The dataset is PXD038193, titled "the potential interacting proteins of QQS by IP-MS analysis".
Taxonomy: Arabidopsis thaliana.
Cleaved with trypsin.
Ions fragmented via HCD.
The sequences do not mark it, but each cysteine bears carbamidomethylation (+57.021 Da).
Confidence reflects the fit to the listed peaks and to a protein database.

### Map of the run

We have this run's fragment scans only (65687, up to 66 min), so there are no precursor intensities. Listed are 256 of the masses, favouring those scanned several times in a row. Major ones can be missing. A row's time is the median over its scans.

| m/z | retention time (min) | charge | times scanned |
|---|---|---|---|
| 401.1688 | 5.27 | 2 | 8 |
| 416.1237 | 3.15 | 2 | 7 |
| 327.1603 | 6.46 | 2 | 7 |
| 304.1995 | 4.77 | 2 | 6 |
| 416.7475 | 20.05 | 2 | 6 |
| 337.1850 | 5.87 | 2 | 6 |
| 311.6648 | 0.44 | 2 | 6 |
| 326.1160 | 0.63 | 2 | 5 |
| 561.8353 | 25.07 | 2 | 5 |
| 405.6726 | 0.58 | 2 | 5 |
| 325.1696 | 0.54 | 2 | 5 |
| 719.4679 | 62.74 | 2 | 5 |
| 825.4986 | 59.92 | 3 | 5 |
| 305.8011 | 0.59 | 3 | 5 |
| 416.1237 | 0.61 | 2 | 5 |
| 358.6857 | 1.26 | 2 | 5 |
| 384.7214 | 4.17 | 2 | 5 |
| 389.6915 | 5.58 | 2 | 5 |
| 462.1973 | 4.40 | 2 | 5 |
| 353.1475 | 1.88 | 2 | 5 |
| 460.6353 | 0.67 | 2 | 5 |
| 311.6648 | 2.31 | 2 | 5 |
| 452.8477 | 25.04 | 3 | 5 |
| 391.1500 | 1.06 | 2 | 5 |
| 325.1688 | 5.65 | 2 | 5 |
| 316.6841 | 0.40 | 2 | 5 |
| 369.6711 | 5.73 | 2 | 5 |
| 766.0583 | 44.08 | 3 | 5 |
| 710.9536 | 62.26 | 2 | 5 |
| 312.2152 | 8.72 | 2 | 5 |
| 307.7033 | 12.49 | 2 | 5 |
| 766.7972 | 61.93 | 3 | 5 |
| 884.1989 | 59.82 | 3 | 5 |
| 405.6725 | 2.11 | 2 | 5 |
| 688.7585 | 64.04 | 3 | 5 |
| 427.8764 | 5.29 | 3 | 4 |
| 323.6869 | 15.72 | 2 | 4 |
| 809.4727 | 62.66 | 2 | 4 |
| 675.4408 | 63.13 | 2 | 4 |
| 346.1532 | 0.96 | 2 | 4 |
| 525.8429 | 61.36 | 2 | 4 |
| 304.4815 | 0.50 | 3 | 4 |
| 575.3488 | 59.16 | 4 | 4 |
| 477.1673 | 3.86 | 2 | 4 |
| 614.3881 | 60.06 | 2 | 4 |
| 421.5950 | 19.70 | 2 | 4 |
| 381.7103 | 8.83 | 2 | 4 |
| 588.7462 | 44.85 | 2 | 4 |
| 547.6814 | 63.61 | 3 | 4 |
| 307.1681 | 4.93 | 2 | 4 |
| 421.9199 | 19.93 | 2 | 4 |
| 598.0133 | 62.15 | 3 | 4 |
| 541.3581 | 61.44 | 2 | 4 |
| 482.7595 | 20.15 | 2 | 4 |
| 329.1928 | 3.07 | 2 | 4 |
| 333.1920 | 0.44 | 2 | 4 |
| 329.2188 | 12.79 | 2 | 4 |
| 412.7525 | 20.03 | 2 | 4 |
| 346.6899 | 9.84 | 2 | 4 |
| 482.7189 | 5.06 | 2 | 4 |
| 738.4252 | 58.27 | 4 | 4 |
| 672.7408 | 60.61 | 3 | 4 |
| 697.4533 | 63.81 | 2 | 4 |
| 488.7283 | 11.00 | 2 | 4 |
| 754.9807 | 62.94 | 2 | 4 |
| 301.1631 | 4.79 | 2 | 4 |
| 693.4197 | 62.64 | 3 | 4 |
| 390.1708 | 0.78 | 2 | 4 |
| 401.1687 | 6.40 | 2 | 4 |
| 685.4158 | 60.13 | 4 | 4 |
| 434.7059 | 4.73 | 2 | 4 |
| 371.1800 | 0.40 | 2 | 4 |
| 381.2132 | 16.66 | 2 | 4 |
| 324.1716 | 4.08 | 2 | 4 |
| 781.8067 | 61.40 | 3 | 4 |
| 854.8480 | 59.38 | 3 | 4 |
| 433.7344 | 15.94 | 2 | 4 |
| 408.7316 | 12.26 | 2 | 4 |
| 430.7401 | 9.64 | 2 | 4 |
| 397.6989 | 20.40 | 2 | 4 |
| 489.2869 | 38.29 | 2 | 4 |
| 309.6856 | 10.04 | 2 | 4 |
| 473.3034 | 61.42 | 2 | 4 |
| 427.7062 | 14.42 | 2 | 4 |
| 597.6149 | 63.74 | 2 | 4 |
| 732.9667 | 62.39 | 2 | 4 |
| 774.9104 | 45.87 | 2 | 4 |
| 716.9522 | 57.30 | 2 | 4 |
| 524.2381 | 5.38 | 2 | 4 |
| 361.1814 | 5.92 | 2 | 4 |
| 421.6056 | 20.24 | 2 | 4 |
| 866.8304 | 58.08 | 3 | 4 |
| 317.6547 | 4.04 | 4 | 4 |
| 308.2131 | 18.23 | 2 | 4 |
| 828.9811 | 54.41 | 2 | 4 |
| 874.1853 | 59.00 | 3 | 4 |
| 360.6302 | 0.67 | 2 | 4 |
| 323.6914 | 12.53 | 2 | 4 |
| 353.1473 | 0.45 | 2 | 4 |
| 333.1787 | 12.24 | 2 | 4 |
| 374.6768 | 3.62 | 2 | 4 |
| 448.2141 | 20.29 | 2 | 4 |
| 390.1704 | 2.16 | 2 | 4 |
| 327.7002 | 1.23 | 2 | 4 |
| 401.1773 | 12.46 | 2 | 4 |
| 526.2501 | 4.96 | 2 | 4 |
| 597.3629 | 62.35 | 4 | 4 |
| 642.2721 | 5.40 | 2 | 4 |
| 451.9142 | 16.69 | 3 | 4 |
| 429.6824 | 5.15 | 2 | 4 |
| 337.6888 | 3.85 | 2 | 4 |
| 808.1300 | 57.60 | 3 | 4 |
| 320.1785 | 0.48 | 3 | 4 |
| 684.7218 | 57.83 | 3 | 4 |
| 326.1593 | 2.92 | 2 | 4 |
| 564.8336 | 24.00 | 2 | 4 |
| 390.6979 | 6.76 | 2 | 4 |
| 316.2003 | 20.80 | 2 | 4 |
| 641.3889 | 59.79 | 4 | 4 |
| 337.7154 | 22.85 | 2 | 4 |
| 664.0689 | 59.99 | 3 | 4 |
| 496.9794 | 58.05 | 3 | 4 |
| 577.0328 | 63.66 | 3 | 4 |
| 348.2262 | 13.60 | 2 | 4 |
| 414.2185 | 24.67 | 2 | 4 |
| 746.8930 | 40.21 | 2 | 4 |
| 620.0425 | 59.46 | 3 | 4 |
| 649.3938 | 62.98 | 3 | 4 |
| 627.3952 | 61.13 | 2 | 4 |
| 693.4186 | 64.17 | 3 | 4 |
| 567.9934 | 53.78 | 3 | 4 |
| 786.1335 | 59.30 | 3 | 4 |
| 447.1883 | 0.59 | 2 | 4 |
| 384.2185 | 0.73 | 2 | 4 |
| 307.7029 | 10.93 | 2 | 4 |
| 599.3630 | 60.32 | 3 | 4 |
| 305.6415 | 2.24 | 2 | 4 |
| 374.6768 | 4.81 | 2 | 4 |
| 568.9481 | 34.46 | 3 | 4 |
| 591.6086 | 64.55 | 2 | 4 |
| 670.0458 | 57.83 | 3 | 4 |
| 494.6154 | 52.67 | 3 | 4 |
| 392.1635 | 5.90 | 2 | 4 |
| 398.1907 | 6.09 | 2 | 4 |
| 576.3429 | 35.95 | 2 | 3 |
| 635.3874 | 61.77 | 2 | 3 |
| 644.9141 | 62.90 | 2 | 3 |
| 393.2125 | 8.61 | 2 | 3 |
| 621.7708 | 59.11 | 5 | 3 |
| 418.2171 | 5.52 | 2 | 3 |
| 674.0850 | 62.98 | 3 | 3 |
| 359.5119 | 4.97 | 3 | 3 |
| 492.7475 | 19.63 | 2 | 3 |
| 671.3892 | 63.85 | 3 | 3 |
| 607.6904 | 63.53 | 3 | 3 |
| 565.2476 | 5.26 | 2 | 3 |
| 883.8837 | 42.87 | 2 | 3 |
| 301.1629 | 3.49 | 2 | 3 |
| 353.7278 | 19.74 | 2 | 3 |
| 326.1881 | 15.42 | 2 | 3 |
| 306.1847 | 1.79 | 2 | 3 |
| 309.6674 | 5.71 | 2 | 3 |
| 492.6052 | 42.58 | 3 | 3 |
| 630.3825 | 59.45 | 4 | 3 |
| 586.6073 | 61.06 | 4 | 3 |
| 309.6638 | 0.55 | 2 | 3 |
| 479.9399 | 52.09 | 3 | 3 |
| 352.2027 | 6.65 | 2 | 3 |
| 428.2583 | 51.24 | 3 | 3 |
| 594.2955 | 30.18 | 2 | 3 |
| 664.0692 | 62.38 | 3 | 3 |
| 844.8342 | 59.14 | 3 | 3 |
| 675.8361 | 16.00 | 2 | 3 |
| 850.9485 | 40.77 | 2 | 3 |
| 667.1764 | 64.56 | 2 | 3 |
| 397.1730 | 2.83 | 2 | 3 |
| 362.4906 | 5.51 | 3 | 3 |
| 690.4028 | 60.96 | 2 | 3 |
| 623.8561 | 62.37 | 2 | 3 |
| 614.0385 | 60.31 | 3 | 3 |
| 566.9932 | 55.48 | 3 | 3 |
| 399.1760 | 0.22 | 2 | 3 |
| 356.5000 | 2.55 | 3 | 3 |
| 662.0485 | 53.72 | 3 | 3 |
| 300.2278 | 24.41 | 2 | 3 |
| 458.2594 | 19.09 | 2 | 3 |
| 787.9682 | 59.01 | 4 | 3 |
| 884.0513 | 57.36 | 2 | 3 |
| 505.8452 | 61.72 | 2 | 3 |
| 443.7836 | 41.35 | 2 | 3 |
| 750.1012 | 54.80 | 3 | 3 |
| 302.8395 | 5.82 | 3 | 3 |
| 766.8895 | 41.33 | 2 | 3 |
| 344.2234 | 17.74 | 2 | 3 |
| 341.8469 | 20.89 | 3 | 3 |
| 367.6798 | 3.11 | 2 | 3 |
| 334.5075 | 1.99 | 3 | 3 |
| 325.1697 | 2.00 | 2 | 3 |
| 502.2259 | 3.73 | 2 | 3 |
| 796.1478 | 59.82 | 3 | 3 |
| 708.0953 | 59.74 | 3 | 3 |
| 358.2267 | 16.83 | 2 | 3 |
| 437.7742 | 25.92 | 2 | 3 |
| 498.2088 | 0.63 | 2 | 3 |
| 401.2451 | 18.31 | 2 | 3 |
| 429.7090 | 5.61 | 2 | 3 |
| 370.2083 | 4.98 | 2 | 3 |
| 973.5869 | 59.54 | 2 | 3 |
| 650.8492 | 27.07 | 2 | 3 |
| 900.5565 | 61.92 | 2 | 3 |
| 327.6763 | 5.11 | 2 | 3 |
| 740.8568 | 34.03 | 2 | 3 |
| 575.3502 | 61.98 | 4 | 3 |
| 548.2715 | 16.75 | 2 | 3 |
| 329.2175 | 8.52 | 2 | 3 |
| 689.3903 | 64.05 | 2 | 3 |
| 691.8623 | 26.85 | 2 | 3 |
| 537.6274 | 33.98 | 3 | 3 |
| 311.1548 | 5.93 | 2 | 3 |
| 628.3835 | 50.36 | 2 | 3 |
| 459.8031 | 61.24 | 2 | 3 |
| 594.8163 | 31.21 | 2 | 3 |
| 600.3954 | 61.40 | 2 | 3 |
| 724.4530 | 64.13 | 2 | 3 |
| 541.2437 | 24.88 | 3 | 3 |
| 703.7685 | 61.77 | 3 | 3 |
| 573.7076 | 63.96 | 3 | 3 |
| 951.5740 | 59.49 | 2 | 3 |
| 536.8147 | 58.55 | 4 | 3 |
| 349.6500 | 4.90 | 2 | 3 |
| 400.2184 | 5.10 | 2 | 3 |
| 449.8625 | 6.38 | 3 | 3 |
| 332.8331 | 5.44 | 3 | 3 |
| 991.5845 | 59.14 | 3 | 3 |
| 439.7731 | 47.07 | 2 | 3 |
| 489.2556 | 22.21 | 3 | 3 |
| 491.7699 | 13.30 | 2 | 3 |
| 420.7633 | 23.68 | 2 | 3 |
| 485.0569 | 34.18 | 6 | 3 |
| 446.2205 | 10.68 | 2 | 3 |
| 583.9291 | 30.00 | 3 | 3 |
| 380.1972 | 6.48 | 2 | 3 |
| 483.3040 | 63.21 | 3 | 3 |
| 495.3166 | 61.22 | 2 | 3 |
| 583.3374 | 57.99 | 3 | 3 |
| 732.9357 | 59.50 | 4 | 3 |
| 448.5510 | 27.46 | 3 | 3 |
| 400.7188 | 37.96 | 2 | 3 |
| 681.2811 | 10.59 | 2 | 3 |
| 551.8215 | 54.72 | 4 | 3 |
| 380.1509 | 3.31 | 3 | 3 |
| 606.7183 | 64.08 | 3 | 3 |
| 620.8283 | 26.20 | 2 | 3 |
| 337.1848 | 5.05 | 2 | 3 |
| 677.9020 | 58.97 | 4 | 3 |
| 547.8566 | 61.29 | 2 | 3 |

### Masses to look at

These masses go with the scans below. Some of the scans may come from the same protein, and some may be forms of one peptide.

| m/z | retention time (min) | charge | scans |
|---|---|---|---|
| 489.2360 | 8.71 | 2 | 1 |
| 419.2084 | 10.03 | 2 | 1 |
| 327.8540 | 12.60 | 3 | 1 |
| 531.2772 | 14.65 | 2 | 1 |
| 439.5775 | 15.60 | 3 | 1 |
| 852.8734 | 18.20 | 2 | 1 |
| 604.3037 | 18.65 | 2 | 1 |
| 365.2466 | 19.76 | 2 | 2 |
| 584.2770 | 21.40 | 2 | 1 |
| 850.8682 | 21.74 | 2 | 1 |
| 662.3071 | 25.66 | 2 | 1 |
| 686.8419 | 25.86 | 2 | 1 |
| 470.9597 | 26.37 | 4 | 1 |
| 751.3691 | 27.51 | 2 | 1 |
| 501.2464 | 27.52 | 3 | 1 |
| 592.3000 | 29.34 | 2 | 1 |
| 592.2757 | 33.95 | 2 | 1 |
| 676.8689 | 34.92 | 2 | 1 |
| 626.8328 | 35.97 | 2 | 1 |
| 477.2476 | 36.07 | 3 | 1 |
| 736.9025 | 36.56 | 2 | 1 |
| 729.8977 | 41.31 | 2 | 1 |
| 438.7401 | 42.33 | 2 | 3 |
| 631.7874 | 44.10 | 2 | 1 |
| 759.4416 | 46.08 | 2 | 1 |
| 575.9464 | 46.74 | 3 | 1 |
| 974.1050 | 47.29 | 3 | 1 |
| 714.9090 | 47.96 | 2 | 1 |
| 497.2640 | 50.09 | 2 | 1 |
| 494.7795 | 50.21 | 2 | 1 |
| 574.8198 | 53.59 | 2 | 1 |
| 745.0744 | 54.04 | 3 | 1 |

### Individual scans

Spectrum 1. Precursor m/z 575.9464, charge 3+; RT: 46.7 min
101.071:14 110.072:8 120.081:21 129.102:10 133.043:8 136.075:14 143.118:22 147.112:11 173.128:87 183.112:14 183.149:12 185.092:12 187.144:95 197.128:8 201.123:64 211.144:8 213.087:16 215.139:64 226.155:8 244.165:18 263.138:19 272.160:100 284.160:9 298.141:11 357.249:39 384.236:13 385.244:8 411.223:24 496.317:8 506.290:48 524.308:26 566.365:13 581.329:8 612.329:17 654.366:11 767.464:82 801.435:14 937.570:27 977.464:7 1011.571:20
Matched peaks: 147.112: y1 +K, 977.464: y9, 201.123: b2 +LS, 272.160: b3 +A, 129.102: y1-H2O, 183.112: b2-H2O, 173.128: a2, 244.165: a3, 101.071: immonium Q, 110.072: immonium H, 120.081: immonium F, 136.075: immonium Y
Peptide call: LSAQWYSSFLHDGSK
Confidence: high, 90%

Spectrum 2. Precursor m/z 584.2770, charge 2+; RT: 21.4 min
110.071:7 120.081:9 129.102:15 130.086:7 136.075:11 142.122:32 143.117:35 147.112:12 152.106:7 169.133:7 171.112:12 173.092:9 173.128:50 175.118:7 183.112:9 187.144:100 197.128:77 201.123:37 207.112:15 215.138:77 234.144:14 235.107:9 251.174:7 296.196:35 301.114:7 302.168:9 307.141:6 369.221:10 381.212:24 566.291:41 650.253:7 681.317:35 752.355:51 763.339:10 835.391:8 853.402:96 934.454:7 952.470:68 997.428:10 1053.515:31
Matched peaks: 147.112: y1 +K, 307.141: y2 +C, 650.253: y5 +NND, 763.339: y6 +L, 997.428: y8 +SF, 171.112: b2 +AV, 129.102: y1-H2O, 130.086: y1-NH3, 143.117: a2, 120.081: immonium F
Peptide call: AVSFLNNDCK
Confidence: high, 90%
Probable second peptide in the scan: ITVTADGQFSK, charge 2, m/z 583.81; its peaks: 215.138: b2, 234.144: y2, 381.212: y3, 566.291: y5, 681.317: y6, 752.355: y7, 853.402: y8, 952.470: y9, 1053.515: y10

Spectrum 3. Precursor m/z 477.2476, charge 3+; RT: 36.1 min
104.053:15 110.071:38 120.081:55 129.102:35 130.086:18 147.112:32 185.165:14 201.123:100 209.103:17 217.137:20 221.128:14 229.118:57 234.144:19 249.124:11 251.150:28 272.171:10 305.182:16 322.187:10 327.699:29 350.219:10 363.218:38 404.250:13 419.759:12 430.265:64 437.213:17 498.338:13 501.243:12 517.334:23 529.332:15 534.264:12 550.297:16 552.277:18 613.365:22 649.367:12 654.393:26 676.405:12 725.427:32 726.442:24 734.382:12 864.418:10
Matched peaks: 322.187: y2 +FR, 864.418: y8, 501.243: y9 2+ +H, 217.137: a2, 104.053: immonium M, 110.071: immonium H, 120.081: immonium F
Peptide call: MLLAHADAVDAFR
Confidence: low, 45%

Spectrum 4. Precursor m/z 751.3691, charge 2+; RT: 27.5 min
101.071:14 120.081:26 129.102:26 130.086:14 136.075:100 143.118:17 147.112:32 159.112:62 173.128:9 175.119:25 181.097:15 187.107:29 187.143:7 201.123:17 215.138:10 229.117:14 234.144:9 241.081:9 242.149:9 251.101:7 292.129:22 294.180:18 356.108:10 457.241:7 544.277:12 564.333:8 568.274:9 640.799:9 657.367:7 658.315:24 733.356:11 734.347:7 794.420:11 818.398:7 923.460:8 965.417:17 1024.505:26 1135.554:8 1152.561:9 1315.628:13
Matched peaks: 147.112: y1 +K, 294.180: y2 +F, 457.241: y3 +Y, 544.277: y4 +S, 657.367: y5 +L, 794.420: y6 +H, 923.460: y7 +E, 1024.505: y8 +T, 1152.561: y9 +Q, 1315.628: y10 +Y, 658.315: y10 2+, 187.107: b2 +SV, 129.102: y1-H2O, 130.086: y1-NH3, 1135.554: y9-NH3, 568.274: y9-NH3 2+, 159.112: a2, 173.128: int. LS-CO, 201.123: int. LS, 251.101: int. SY, 292.129: int. YQ, 101.071: immonium Q, 120.081: immonium F, 136.075: immonium Y
Peptide call: SVYQTEHLSYFK
Confidence: very high, 99%

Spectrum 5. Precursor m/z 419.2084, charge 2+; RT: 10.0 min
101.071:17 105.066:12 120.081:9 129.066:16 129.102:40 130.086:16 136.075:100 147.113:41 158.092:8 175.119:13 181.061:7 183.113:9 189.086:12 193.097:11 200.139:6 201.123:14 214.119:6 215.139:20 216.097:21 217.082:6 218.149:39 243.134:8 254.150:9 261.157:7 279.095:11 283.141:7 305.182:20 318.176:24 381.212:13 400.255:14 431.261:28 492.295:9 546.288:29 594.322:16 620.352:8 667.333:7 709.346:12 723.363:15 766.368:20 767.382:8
Matched peaks: 147.113: y1 +K, 261.157: y2 +N, 318.176: y3 +G, 431.261: y4 +I, 546.288: y5 +D, 709.346: y6 +Y, 766.368: y7 +G, 129.066: b2 +AG, 129.102: y1-H2O, 130.086: y1-NH3, 101.071: a2, 279.095: int. YD, 136.075: immonium Y
Peptide call: AGYDIGNK
Confidence: very high, 99%

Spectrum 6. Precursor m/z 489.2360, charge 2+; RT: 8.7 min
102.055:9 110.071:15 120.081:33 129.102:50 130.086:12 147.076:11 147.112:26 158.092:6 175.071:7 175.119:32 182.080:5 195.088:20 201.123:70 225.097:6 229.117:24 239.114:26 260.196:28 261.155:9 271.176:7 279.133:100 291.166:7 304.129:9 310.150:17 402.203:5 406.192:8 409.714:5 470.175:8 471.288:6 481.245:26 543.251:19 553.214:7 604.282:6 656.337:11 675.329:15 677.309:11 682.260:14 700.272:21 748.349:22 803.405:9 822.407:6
Matched peaks: 147.112: y1 +K, 291.166: y3 +GS, 406.192: y4 +D, 543.251: y5 +H, 656.337: y6 +L, 803.405: y7 +F, 402.203: y7 2+, 175.071: b2 +SS, 129.102: y1-H2O, 130.086: y1-NH3, 195.088: y4-NH3 2+, 304.129: b3-H2O, 147.076: a2, 110.071: immonium H, 120.081: immonium F
Peptide call: SSFLHDGSK
Confidence: very high, 99%

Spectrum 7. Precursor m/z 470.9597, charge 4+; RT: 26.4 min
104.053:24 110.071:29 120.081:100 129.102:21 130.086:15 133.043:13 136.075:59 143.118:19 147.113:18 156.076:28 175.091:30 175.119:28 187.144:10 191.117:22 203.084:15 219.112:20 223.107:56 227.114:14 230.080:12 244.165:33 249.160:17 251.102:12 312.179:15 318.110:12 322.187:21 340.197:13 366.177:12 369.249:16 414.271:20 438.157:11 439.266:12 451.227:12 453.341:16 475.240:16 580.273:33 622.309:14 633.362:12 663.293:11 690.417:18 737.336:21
Matched peaks: 175.119: y1 +R, 312.179: y2 +H, 475.240: y3 +Y, 622.309: y4 +F, 737.336: y5 +D, 438.157: b7 2+, 133.043: a1, 110.071: immonium H, 120.081: immonium F, 136.075: immonium Y
Peptide call: CNYHNADVAVDFYHR
Confidence: high, 90%

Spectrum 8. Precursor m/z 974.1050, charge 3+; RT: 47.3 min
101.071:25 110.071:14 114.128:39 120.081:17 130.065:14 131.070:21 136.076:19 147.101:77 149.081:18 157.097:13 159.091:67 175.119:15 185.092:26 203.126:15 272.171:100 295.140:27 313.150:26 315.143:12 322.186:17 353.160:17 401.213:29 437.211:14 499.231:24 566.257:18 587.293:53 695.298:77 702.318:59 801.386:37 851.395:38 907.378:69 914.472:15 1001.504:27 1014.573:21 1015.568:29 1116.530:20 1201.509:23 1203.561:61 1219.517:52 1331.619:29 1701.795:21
Matched peaks: 175.119: y1 +R, 272.171: y2 +P, 401.213: y3 +E, 587.293: y4 +W, 702.318: y5 +D, 801.386: y6 +V, 914.472: y7 +L, 1001.504: y8 +S, 1116.530: y9 +D, 1203.561: y10 +S, 1331.619: y11 +Q, 1701.795: y14 +PSW, 851.395: y14 2+, 322.186: b3 +ALH, 437.211: b4 +D, 566.257: b5 +E, 695.298: b6 +E, 907.378: b8 +PD, 1219.517: b11 +PSQ, 1201.509: b11-H2O, 157.097: int. PS-CO, 185.092: int. PS, 295.140: int. PSQ-H2O, 313.150: int. PSQ, 315.143: int. WQ, 499.231: int. QPSW, 101.071: immonium Q, 110.071: immonium H, 159.091: immonium W
Peptide call: ALHDEEPDPSQPSWQSDSLVDWEPR
Confidence: very high, 99%

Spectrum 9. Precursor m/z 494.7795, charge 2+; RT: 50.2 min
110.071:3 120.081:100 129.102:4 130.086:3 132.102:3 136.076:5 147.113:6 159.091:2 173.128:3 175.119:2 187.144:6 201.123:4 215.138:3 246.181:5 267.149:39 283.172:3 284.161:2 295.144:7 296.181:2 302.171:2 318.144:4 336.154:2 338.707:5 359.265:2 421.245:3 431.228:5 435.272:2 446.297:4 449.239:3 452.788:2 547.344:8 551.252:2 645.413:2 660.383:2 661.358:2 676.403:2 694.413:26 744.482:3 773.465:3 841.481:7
Matched peaks: 147.113: y1 +K, 246.181: y2 +V, 359.265: y3 +L, 446.297: y4 +S, 547.344: y5 +T, 694.413: y6 +F, 841.481: y7 +F, 421.245: y7 2+, 295.144: b2 +FF, 129.102: y1-H2O, 130.086: y1-NH3, 215.138: y4-NH3 2+, 676.403: y6-H2O, 338.707: y6-H2O 2+, 267.149: a2, 173.128: int. SL-CO, 201.123: int. SL, 284.161: int. TSL-H2O, 302.171: int. TSL, 318.144: int. FTS-H2O, 336.154: int. FTS, 449.239: int. FTSL, 120.081: immonium F
Peptide call: FFFTSLVK
Confidence: very high, 99%

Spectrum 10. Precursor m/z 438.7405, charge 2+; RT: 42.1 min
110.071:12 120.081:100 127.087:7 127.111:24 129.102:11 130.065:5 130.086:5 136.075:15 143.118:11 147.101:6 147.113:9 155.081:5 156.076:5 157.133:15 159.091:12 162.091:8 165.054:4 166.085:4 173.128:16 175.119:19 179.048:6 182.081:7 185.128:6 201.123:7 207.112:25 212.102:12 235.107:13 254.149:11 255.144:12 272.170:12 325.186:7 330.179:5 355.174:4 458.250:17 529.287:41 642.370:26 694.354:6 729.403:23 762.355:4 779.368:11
Matched peaks: 175.119: y1 +R, 272.170: y2 +P, 458.250: y3 +W, 529.287: y4 +A, 642.370: y5 +I, 729.403: y6 +S, 235.107: b2 +FS, 255.144: y2-NH3, 330.179: b3-H2O, 207.112: a2, 157.133: int. IA-CO, 173.128: int. SI-CO, 185.128: int. IA, 201.123: int. SI, 355.174: int. AWP, 120.081: immonium F, 159.091: immonium W
Peptide call: FSIAWPR
Confidence: very high, 99%

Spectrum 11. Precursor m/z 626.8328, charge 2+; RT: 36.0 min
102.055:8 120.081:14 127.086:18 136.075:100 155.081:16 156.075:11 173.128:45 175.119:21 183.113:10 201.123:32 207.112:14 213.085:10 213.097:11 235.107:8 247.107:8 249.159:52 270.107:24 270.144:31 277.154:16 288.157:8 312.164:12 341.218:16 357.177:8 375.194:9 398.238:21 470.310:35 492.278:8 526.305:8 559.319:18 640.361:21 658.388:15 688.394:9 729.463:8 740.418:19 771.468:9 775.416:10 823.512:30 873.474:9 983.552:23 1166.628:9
Matched peaks: 175.119: y1 +R, 375.194: y3 +AE, 559.319: y5 +AI, 658.388: y6 +V, 771.468: y7 +L, 983.552: y9 +PD, 492.278: y9 2+, 155.081: b2 +GP, 270.107: b3 +D, 127.086: a2, 102.055: immonium E
Peptide call: GPDPDLVAIAER
Confidence: very high, 99%
Probable second peptide in the scan: ISSLSILDNNPQKPVVR, charge 3, m/z 627.36; its peaks: 201.123: b2, 288.157: b3, 470.310: y4, 823.512: y7, 1166.628: y10

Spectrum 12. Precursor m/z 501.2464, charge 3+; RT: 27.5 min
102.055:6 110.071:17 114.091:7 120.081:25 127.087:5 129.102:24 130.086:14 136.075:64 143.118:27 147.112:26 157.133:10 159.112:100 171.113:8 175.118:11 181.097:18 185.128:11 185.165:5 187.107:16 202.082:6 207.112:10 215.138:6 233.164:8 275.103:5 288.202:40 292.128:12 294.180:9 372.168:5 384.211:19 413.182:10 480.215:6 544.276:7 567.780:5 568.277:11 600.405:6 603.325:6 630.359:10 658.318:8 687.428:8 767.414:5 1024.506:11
Same neutral mass as scan 4, at another charge and at about the same time. Shared peaks include that scan's b2, y1, y2, y4, y8 and y10 2+.
Matched peaks: 147.112: y1 +K, 294.180: y2 +F, 544.276: y4 +SY, 1024.506: y8, 658.318: y10 2+ +YQ, 187.107: b2 +SV, 129.102: y1-H2O, 130.086: y1-NH3, 567.780: y9-H2O 2+, 568.277: y9-NH3 2+, 159.112: a2, 292.128: int. YQ, 102.055: immonium E, 110.071: immonium H, 120.081: immonium F, 136.075: immonium Y
Peptide call: SVYQTEHLSYFK
Confidence: moderate, 80%

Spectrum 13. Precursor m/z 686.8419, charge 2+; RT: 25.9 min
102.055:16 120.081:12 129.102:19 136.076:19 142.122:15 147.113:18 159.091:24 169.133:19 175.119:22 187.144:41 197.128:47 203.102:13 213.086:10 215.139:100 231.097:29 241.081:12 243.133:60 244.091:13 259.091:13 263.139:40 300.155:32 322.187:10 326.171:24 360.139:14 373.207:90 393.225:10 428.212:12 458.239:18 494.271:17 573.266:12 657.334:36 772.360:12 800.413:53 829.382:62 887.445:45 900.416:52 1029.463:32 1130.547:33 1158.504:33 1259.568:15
Matched peaks: 147.113: y1 +K, 373.207: y3 +PE, 800.413: y8, 887.445: y9 +S, 1130.547: y11 +GW, 243.133: b2 +IE, 300.155: b3 +G, 573.266: b5 +WS, 129.102: y1-H2O, 215.139: a2, 169.133: int. VP-CO, 197.128: int. VP, 326.171: int. VPE, 428.212: int. PSSGV, 102.055: immonium E, 159.091: immonium W
Peptide call: IEGWSPSSGVPEK
Confidence: very high, 99%
Probable second peptide in the scan: LTEEAGDYTAFR, charge 2, m/z 686.82; its peaks: 175.119: y1, 322.187: y2, 393.225: y3, 494.271: y4, 657.334: y5, 772.360: y6, 829.382: y7, 900.416: y8, 1029.463: y9, 1158.504: y10

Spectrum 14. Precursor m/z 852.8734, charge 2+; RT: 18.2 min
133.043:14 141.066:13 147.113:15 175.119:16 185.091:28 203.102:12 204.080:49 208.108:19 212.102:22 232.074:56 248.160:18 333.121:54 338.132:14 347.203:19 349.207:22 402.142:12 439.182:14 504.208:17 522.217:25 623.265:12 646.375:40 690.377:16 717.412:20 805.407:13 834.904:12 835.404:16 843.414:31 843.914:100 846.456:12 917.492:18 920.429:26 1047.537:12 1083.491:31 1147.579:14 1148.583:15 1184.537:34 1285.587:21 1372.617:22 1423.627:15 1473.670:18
Matched peaks: 175.119: y1 +R, 347.203: y3 +AT, 690.377: y6 +TEI, 805.407: y7 +D, 920.429: y8 +D, 1083.491: y9 +Y, 1184.537: y10 +T, 1285.587: y11 +T, 1372.617: y12 +S, 1473.670: y13 +T, 232.074: b2 +CA, 333.121: b3 +T, 402.142: b4-H2O, 133.043: a1, 204.080: a2, 185.091: int. TT-H2O, 203.102: int. TT
Peptide call: CATSTTYDDTEIATR
Confidence: very high, 99%

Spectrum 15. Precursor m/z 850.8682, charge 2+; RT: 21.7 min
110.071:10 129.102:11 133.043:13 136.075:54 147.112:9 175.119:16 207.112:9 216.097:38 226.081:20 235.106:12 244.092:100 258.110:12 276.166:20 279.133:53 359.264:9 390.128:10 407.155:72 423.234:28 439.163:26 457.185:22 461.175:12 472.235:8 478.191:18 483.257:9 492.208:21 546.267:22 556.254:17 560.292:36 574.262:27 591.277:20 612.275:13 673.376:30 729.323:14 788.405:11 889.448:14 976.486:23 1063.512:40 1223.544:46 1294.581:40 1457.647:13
Matched peaks: 175.119: y1 +R, 276.166: y2 +T, 423.234: y3 +F, 560.292: y4 +H, 673.376: y5 +I, 788.405: y6 +D, 889.448: y7 +T, 976.486: y8 +S, 1063.512: y9 +S, 1223.544: y10 +C, 612.275: y10 2+, 1294.581: y11 +A, 1457.647: y12 +Y, 729.323: y12 2+, 244.092: b2 +NE, 407.155: b3 +Y, 478.191: b4 +A, 226.081: b2-H2O, 390.128: b3-NH3, 216.097: a2, 207.112: int. YA-CO, 235.106: int. YA, 110.071: immonium H, 133.043: immonium C(cam), 136.075: immonium Y
Peptide call: NEYACSSTDIHFTR
Confidence: very high, 99%

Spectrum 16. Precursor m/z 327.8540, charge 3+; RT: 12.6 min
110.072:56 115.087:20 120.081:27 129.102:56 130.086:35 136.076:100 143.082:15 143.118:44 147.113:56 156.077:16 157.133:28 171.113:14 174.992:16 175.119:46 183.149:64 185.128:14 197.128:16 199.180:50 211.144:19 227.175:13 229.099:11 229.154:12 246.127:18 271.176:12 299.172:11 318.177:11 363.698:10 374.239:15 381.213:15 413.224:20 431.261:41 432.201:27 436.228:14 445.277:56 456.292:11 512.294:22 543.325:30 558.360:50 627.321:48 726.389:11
Matched peaks: 175.119: y1 +R, 413.224: y3 +TH, 512.294: y4 +V, 627.321: y5 +D, 726.389: y6 +V, 363.698: y6 2+, 185.128: b2 +LA, 157.133: a2, 110.072: immonium H
Peptide call: LAAVDVTHR
Confidence: very high, 99%

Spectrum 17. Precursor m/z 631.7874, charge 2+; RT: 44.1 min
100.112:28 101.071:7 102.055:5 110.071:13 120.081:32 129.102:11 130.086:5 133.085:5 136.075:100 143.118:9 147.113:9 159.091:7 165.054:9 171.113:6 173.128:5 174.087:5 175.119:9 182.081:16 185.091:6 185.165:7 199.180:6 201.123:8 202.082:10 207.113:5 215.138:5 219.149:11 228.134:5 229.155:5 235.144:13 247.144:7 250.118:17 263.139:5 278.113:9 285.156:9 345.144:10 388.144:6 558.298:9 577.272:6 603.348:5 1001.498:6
Matched peaks: 182.081: y1 +Y, 345.144: y2 +Y, 202.082: b2 +NS, 388.144: b4 +AD, 174.087: a2, 285.156: int. GIN, 120.081: immonium F, 136.075: immonium Y
Peptide call: NSADFVGINYY
Confidence: moderate, 75%

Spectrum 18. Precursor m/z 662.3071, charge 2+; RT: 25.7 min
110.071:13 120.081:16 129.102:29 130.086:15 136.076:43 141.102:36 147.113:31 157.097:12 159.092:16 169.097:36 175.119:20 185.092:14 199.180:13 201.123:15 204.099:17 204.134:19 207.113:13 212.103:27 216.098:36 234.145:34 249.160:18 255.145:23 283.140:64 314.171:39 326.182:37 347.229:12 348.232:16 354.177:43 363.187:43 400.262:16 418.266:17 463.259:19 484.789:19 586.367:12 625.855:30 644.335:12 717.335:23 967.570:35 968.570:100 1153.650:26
Matched peaks: 175.119: y1 +R, 717.335: y6, 185.092: b2 +SP, 157.097: a2, 120.081: immonium F
Peptide call: SPSSFTPCLDGR
Confidence: low, 60%

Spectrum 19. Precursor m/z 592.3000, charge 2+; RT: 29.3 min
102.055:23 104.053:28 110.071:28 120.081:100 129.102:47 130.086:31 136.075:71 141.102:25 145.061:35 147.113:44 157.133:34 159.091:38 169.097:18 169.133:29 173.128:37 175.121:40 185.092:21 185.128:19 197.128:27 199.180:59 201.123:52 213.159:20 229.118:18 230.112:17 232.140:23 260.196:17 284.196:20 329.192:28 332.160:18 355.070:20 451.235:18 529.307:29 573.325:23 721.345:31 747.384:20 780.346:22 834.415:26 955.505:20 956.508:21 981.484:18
Matched peaks: 147.113: y1 +K, 721.345: y7, 834.415: y8 +I, 981.484: y9 +F, 129.102: y1-H2O, 130.086: y1-NH3, 185.092: b2-H2O, 332.160: b3-H2O, 120.081: immonium F
Peptide call: TTFISLSDDGK
Confidence: high, 90%

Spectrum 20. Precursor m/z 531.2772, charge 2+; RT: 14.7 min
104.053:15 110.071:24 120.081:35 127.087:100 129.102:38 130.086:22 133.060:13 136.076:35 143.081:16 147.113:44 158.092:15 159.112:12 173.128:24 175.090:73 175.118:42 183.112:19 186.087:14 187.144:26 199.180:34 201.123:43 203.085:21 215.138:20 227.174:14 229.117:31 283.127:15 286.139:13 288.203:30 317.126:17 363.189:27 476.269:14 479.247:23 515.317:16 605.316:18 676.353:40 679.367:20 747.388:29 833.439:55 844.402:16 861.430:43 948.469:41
Matched peaks: 147.113: y1 +K, 479.247: y5, 679.367: y7 +SL, 833.439: y9 +GP, 948.469: y10 +D, 229.117: b2 +ID, 286.139: b3 +G, 129.102: y1-H2O, 130.086: y1-NH3, 201.123: a2
Peptide call: IDGPSLSSASK
Confidence: very high, 99%

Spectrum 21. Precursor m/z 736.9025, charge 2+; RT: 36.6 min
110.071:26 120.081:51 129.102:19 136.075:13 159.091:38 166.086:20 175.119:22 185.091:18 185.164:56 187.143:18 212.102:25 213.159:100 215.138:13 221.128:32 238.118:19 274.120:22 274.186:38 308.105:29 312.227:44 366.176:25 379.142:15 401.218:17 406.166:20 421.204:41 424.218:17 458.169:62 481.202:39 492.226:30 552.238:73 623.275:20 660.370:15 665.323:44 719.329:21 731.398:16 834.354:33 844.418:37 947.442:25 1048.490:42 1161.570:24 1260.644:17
Matched peaks: 175.119: y1 +R, 274.186: y2 +V, 719.329: y6, 834.354: y7 +D, 947.442: y8 +I, 1048.490: y9 +T, 1161.570: y10 +L, 1260.644: y11 +V, 213.159: b2 +IV, 312.227: b3 +V, 185.164: a2
Peptide call: IVVLTIDQDSDVR
Confidence: very high, 99%

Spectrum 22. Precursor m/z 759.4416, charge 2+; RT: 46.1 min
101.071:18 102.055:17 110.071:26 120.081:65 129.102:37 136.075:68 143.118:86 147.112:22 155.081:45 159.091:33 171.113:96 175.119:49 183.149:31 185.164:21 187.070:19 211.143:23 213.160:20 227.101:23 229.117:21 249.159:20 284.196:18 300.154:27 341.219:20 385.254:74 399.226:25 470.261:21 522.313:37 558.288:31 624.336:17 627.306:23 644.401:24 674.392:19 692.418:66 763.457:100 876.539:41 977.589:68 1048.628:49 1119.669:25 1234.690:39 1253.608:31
Matched peaks: 175.119: y1 +R, 385.254: y3 +PL, 522.313: y4 +H, 692.418: y6 +GL, 763.457: y7 +A, 876.539: y8 +I, 977.589: y9 +T, 1048.628: y10 +A, 1119.669: y11 +A, 1234.690: y12 +D, 674.392: y13 2+ +L, 171.113: b2 +AV, 284.196: b3 +L, 399.226: b4 +D, 470.261: b5 +A, 624.336: b7-H2O, 143.118: a2, 183.149: int. PL-CO, 185.164: int. VL-CO, 187.070: int. DA, 211.143: int. PL, 213.160: int. VL, 229.117: int. LD, 300.154: int. LDA, 110.071: immonium H
Peptide call: AVLDAATIAGLHPLR
Confidence: very high, 99%

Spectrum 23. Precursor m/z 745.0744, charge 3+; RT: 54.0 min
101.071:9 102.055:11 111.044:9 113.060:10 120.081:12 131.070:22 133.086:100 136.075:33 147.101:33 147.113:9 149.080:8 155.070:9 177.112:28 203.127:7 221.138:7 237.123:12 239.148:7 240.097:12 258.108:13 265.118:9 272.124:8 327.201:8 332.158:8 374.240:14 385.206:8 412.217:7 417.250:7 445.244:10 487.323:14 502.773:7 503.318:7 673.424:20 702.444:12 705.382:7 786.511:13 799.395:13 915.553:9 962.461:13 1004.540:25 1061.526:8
Matched peaks: 147.113: y1 +K, 1004.540: y9, 502.773: y9 2+, 265.118: b2 +TY, 705.382: b6, 445.244: y8-H2O 2+, 237.123: a2, 327.201: int. NVL, 412.217: int. VPTN, 102.055: immonium E, 120.081: immonium F, 136.075: immonium Y
Peptide call: TYVELVPTNVLPENFVSAIK
Confidence: low, 60%

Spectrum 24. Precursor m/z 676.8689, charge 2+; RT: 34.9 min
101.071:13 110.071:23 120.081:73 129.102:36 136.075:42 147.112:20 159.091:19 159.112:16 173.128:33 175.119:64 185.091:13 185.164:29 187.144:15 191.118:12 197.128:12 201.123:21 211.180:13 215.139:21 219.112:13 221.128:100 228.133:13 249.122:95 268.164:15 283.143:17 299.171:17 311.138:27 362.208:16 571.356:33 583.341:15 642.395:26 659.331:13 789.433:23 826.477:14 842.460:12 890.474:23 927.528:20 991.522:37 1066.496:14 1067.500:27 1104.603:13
Matched peaks: 175.119: y1 +R, 571.356: y5, 642.395: y6 +A, 789.433: y7 +M(ox), 890.474: y8 +T, 991.522: y9 +T, 1104.603: y10 +L, 249.122: b2 +TF, 362.208: b3 +L, 826.477: y8-CH4SO, 927.528: y9-CH4SO, 221.128: a2, 173.128: int. IS-CO, 187.144: int. LT-CO, 197.128: int. PV, 201.123: int. IS, 215.139: int. LT, 268.164: int. APV, 120.081: immonium F
Peptide call: TFLTTM(ox)APVISR
Confidence: very high, 99%

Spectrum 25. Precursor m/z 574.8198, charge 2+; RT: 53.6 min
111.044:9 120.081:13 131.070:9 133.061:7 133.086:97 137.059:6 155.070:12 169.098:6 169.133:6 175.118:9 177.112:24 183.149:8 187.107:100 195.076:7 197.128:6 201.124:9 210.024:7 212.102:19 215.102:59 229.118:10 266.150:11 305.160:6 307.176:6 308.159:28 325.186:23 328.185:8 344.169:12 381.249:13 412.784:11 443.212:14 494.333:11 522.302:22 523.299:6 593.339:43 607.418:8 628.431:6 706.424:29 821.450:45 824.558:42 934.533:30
Matched peaks: 175.118: y1 +R, 522.302: y4 +SIF, 593.339: y5 +A, 706.424: y6 +I, 821.450: y7 +D, 934.533: y8 +L, 215.102: b2 +DV, 328.185: b3 +L, 443.212: b4 +D, 305.160: y2-NH3, 187.107: a2, 201.124: int. SI, 229.118: int. LD, 120.081: immonium F
Peptide call: DVLDIASIFR
Confidence: very high, 99%

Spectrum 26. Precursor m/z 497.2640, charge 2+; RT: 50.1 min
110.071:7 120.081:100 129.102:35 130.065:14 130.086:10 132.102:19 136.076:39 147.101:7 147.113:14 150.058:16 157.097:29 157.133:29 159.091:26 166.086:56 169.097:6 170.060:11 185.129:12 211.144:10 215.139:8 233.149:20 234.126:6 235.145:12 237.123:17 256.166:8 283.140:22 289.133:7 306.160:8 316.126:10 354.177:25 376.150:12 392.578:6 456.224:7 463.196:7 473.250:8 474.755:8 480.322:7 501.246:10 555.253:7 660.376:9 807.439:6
Matched peaks: 147.113: y1 +K, 660.376: y5, 807.439: y6 +F, 129.102: y1-H2O, 130.086: y1-NH3, 306.160: a2, 463.196: int. FWE, 120.081: immonium F, 159.091: immonium W
Peptide call: WFWEVVK
Confidence: high, 95%

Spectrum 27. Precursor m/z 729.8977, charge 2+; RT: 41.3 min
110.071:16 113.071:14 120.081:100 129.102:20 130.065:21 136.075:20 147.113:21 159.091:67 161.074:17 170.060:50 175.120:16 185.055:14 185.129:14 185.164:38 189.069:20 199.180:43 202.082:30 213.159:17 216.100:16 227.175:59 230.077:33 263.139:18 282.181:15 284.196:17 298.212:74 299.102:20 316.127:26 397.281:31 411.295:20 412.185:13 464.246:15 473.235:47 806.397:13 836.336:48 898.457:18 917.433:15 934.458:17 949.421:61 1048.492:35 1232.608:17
Matched peaks: 175.120: y1 +R, 836.336: y7, 949.421: y8 +L, 1048.492: y9 +V, 1232.608: y11 +AL, 227.175: b2 +IL, 298.212: b3 +A, 411.295: b4 +L, 199.180: a2, 284.196: int. ALV, 397.281: int. LALV
Peptide call: ILALVLSEDDNTR
Confidence: very high, 99%

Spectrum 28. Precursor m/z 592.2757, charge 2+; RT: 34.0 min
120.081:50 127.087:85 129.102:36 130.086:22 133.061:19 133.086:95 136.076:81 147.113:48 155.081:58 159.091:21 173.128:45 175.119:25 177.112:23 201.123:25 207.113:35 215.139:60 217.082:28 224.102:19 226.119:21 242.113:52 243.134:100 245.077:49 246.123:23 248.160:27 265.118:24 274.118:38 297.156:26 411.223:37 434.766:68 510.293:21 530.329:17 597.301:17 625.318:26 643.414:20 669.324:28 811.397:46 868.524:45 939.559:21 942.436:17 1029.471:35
Matched peaks: 147.113: y1 +K, 248.160: y2 +T, 411.223: y3 +Y, 510.293: y4 +V, 625.318: y5 +D, 811.397: y6 +W, 942.436: y7 +M, 1029.471: y8 +S, 155.081: b2 +GP, 242.113: b3 +S, 129.102: y1-H2O, 130.086: y1-NH3, 224.102: b3-H2O, 127.087: a2, 136.076: immonium Y, 159.091: immonium W
Peptide call: GPSMWDVYTK
Confidence: very high, 99%

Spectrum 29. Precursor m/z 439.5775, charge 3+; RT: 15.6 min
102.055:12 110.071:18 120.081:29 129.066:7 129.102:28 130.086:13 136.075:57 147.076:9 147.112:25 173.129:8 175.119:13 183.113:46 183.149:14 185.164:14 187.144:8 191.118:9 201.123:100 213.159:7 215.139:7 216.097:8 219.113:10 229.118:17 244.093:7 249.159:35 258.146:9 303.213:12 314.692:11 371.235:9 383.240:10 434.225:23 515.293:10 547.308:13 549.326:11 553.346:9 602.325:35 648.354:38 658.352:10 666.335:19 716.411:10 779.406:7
Matched peaks: 175.119: y1 +R, 303.213: y2 +K, 515.293: y4 +PD, 314.692: y5 2+ +L, 371.235: y6 2+ +L, 244.093: b3-H2O, 147.076: a2
Peptide call: SSSQSVLLPDKR
Confidence: high, 90%

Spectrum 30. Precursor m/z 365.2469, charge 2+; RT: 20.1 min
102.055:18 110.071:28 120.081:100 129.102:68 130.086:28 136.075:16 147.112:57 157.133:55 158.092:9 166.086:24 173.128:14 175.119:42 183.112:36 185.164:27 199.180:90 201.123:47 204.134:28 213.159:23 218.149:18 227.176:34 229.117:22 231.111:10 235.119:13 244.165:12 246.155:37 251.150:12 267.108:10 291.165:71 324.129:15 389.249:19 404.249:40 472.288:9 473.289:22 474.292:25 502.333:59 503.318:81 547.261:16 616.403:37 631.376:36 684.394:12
Matched peaks: 147.112: y1 +K, 204.134: y2 +G, 291.165: y3 +S, 404.249: y4 +L, 503.318: y5 +V, 616.403: y6 +L, 227.176: b2 +IL, 129.102: y1-H2O, 130.086: y1-NH3, 199.180: a2
Peptide call: ILVLSGK
Confidence: high, 95%

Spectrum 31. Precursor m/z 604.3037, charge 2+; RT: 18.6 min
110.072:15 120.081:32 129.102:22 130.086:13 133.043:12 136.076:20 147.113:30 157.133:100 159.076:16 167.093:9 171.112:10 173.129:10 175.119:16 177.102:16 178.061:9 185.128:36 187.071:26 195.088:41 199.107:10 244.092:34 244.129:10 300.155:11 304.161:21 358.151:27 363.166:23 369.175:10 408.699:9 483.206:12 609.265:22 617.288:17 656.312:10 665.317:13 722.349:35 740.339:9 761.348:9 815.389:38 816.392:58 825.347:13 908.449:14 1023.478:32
Matched peaks: 147.113: y1 +K, 609.265: y5, 722.349: y6 +I, 908.449: y8 +SV, 1023.478: y9 +D, 185.128: b2 +AI, 300.155: b3 +D, 129.102: y1-H2O, 130.086: y1-NH3, 369.175: b4-H2O, 157.133: a2, 133.043: immonium C(cam)
Peptide call: AIDSVICNTSK
Confidence: very high, 99%

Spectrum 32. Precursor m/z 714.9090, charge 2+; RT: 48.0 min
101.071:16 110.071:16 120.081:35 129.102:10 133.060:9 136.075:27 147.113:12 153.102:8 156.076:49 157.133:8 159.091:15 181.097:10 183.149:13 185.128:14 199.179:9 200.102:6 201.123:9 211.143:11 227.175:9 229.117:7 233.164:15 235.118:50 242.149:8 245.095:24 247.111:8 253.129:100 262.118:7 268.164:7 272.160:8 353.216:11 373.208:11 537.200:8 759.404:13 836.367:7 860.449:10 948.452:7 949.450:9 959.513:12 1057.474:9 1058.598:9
Matched peaks: 147.113: y1 +K, 759.404: y6, 860.449: y7 +T, 959.513: y8 +V, 185.128: b2 +LA, 272.160: b3 +S, 129.102: y1-H2O, 353.216: b4-H2O, 157.133: a2, 159.091: immonium W
Peptide call: LASVVVTPTLDWK
Confidence: very high, 99%

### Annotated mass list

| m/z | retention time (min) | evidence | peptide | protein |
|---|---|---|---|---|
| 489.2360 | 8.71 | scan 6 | SSFLHDGSK | BGLU20 |
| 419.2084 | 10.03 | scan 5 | AGYDIGNK | BGLU20 |
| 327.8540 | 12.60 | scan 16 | LAAVDVTHR | UPL2 |
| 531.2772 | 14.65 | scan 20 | IDGPSLSSASK | UPL2 |
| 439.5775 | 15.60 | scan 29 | SSSQSVLLPDKR | UPL2 |
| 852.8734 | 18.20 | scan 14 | CATSTTYDDTEIATR | CTEXP |
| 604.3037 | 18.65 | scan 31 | AIDSVICNTSK | UPL2 |
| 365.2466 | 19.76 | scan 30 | ILVLSGK | NBP35 |
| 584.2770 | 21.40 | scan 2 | AVSFLNNDCK | CTEXP |
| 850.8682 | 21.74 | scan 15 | NEYACSSTDIHFTR | BGLU20 |
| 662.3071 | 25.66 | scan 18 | SPSSFTPCLDGR (uncertain) | Pyridine nucleotide-disulfide oxidoreductase domain-containing protein 2 (A0A7G2FJC2), if the peptide is right |
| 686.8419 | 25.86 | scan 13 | IEGWSPSSGVPEK | UPL2 (or a close relative) |
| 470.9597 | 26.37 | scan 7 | CNYHNADVAVDFYHR | BGLU20 |
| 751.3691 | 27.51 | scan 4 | SVYQTEHLSYFK | UPL2 (or a close relative) |
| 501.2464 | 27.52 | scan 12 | SVYQTEHLSYFK (uncertain) | UPL2 (or a close relative), if the peptide is right |
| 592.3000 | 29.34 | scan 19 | TTFISLSDDGK | Transducin family protein / WD-40 repeat family protein (F4JCM7) |
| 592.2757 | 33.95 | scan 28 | GPSMWDVYTK | BGLU20 |
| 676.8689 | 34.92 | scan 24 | TFLTTM(ox)APVISR | UPL2 (or a close relative) |
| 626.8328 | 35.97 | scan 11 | GPDPDLVAIAER | NBP35 |
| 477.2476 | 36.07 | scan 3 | MLLAHADAVDAFR (only a guess) | BGLU20, if the peptide is right |
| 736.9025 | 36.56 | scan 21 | IVVLTIDQDSDVR | CTEXP |
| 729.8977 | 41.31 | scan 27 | ILALVLSEDDNTR | UPL2 (or a close relative) |
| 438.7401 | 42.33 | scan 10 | FSIAWPR | BGLU20 |
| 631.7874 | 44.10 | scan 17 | NSADFVGINYY (uncertain) | BGLU20 (or a close relative), if the peptide is right |
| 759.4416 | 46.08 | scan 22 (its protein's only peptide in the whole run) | AVLDAATIAGLHPLR | HSP70-14 (rests on one peptide) |
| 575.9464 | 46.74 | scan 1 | LSAQWYSSFLHDGSK | BGLU20 |
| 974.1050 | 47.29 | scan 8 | ALHDEEPDPSQPSWQSDSLVDWEPR | BGLU20 |
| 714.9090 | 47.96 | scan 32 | LASVVVTPTLDWK | CTEXP |
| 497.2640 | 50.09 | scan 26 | WFWEVVK | UPL2 (or a close relative) |
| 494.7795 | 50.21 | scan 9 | FFFTSLVK | UPL2 |
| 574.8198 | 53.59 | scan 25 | DVLDIASIFR | AHASS1 |
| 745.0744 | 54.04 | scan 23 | TYVELVPTNVLPENFVSAIK (uncertain) | Pyridine nucleotide-disulfide oxidoreductase domain-containing protein 2 (A0A7G2FJC2), if the peptide is right |

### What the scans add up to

- Scans 1, 5, 6, 7, 8, 10, 15 and 28: 8 peptides of Beta-glucosidase 20 (BGLU20, Q84WV2). These scans cover residues 26-39, 67-76, 82-96, 114-120, 212-219, 356-380 and 508-522 of its 535 residues. Scans 3 and 17 may belong here too.
- Scans 2, 14, 21 and 32: 4 peptides of Kinase family with ARM repeat domain-containing protein (CTEXP, F4II29). These scans cover residues 140-149, 157-169, 508-522 and 527-539 of its 798 residues.
- Scans 4, 9, 13, 16, 20, 24, 26, 27, 29 and 31: 10 peptides of E3 ubiquitin-protein ligase UPL2 (UPL2, Q8H0T4). These scans cover residues 355-365, 1015-1022, 1032-1042, 1429-1441, 1656-1667, 1915-1926, 2954-2966, 3038-3046, 3375-3386 and 3564-3570 of its 3658 residues. 5 of the peptides could also come from a close relative. Scan 12 may belong here too.
- Scans 11 and 30: 2 peptides of Cytosolic Fe-S cluster assembly factor NBP35 (NBP35, Q8H1Q2). These scans cover residues 43-54 and 62-68 of its 350 residues.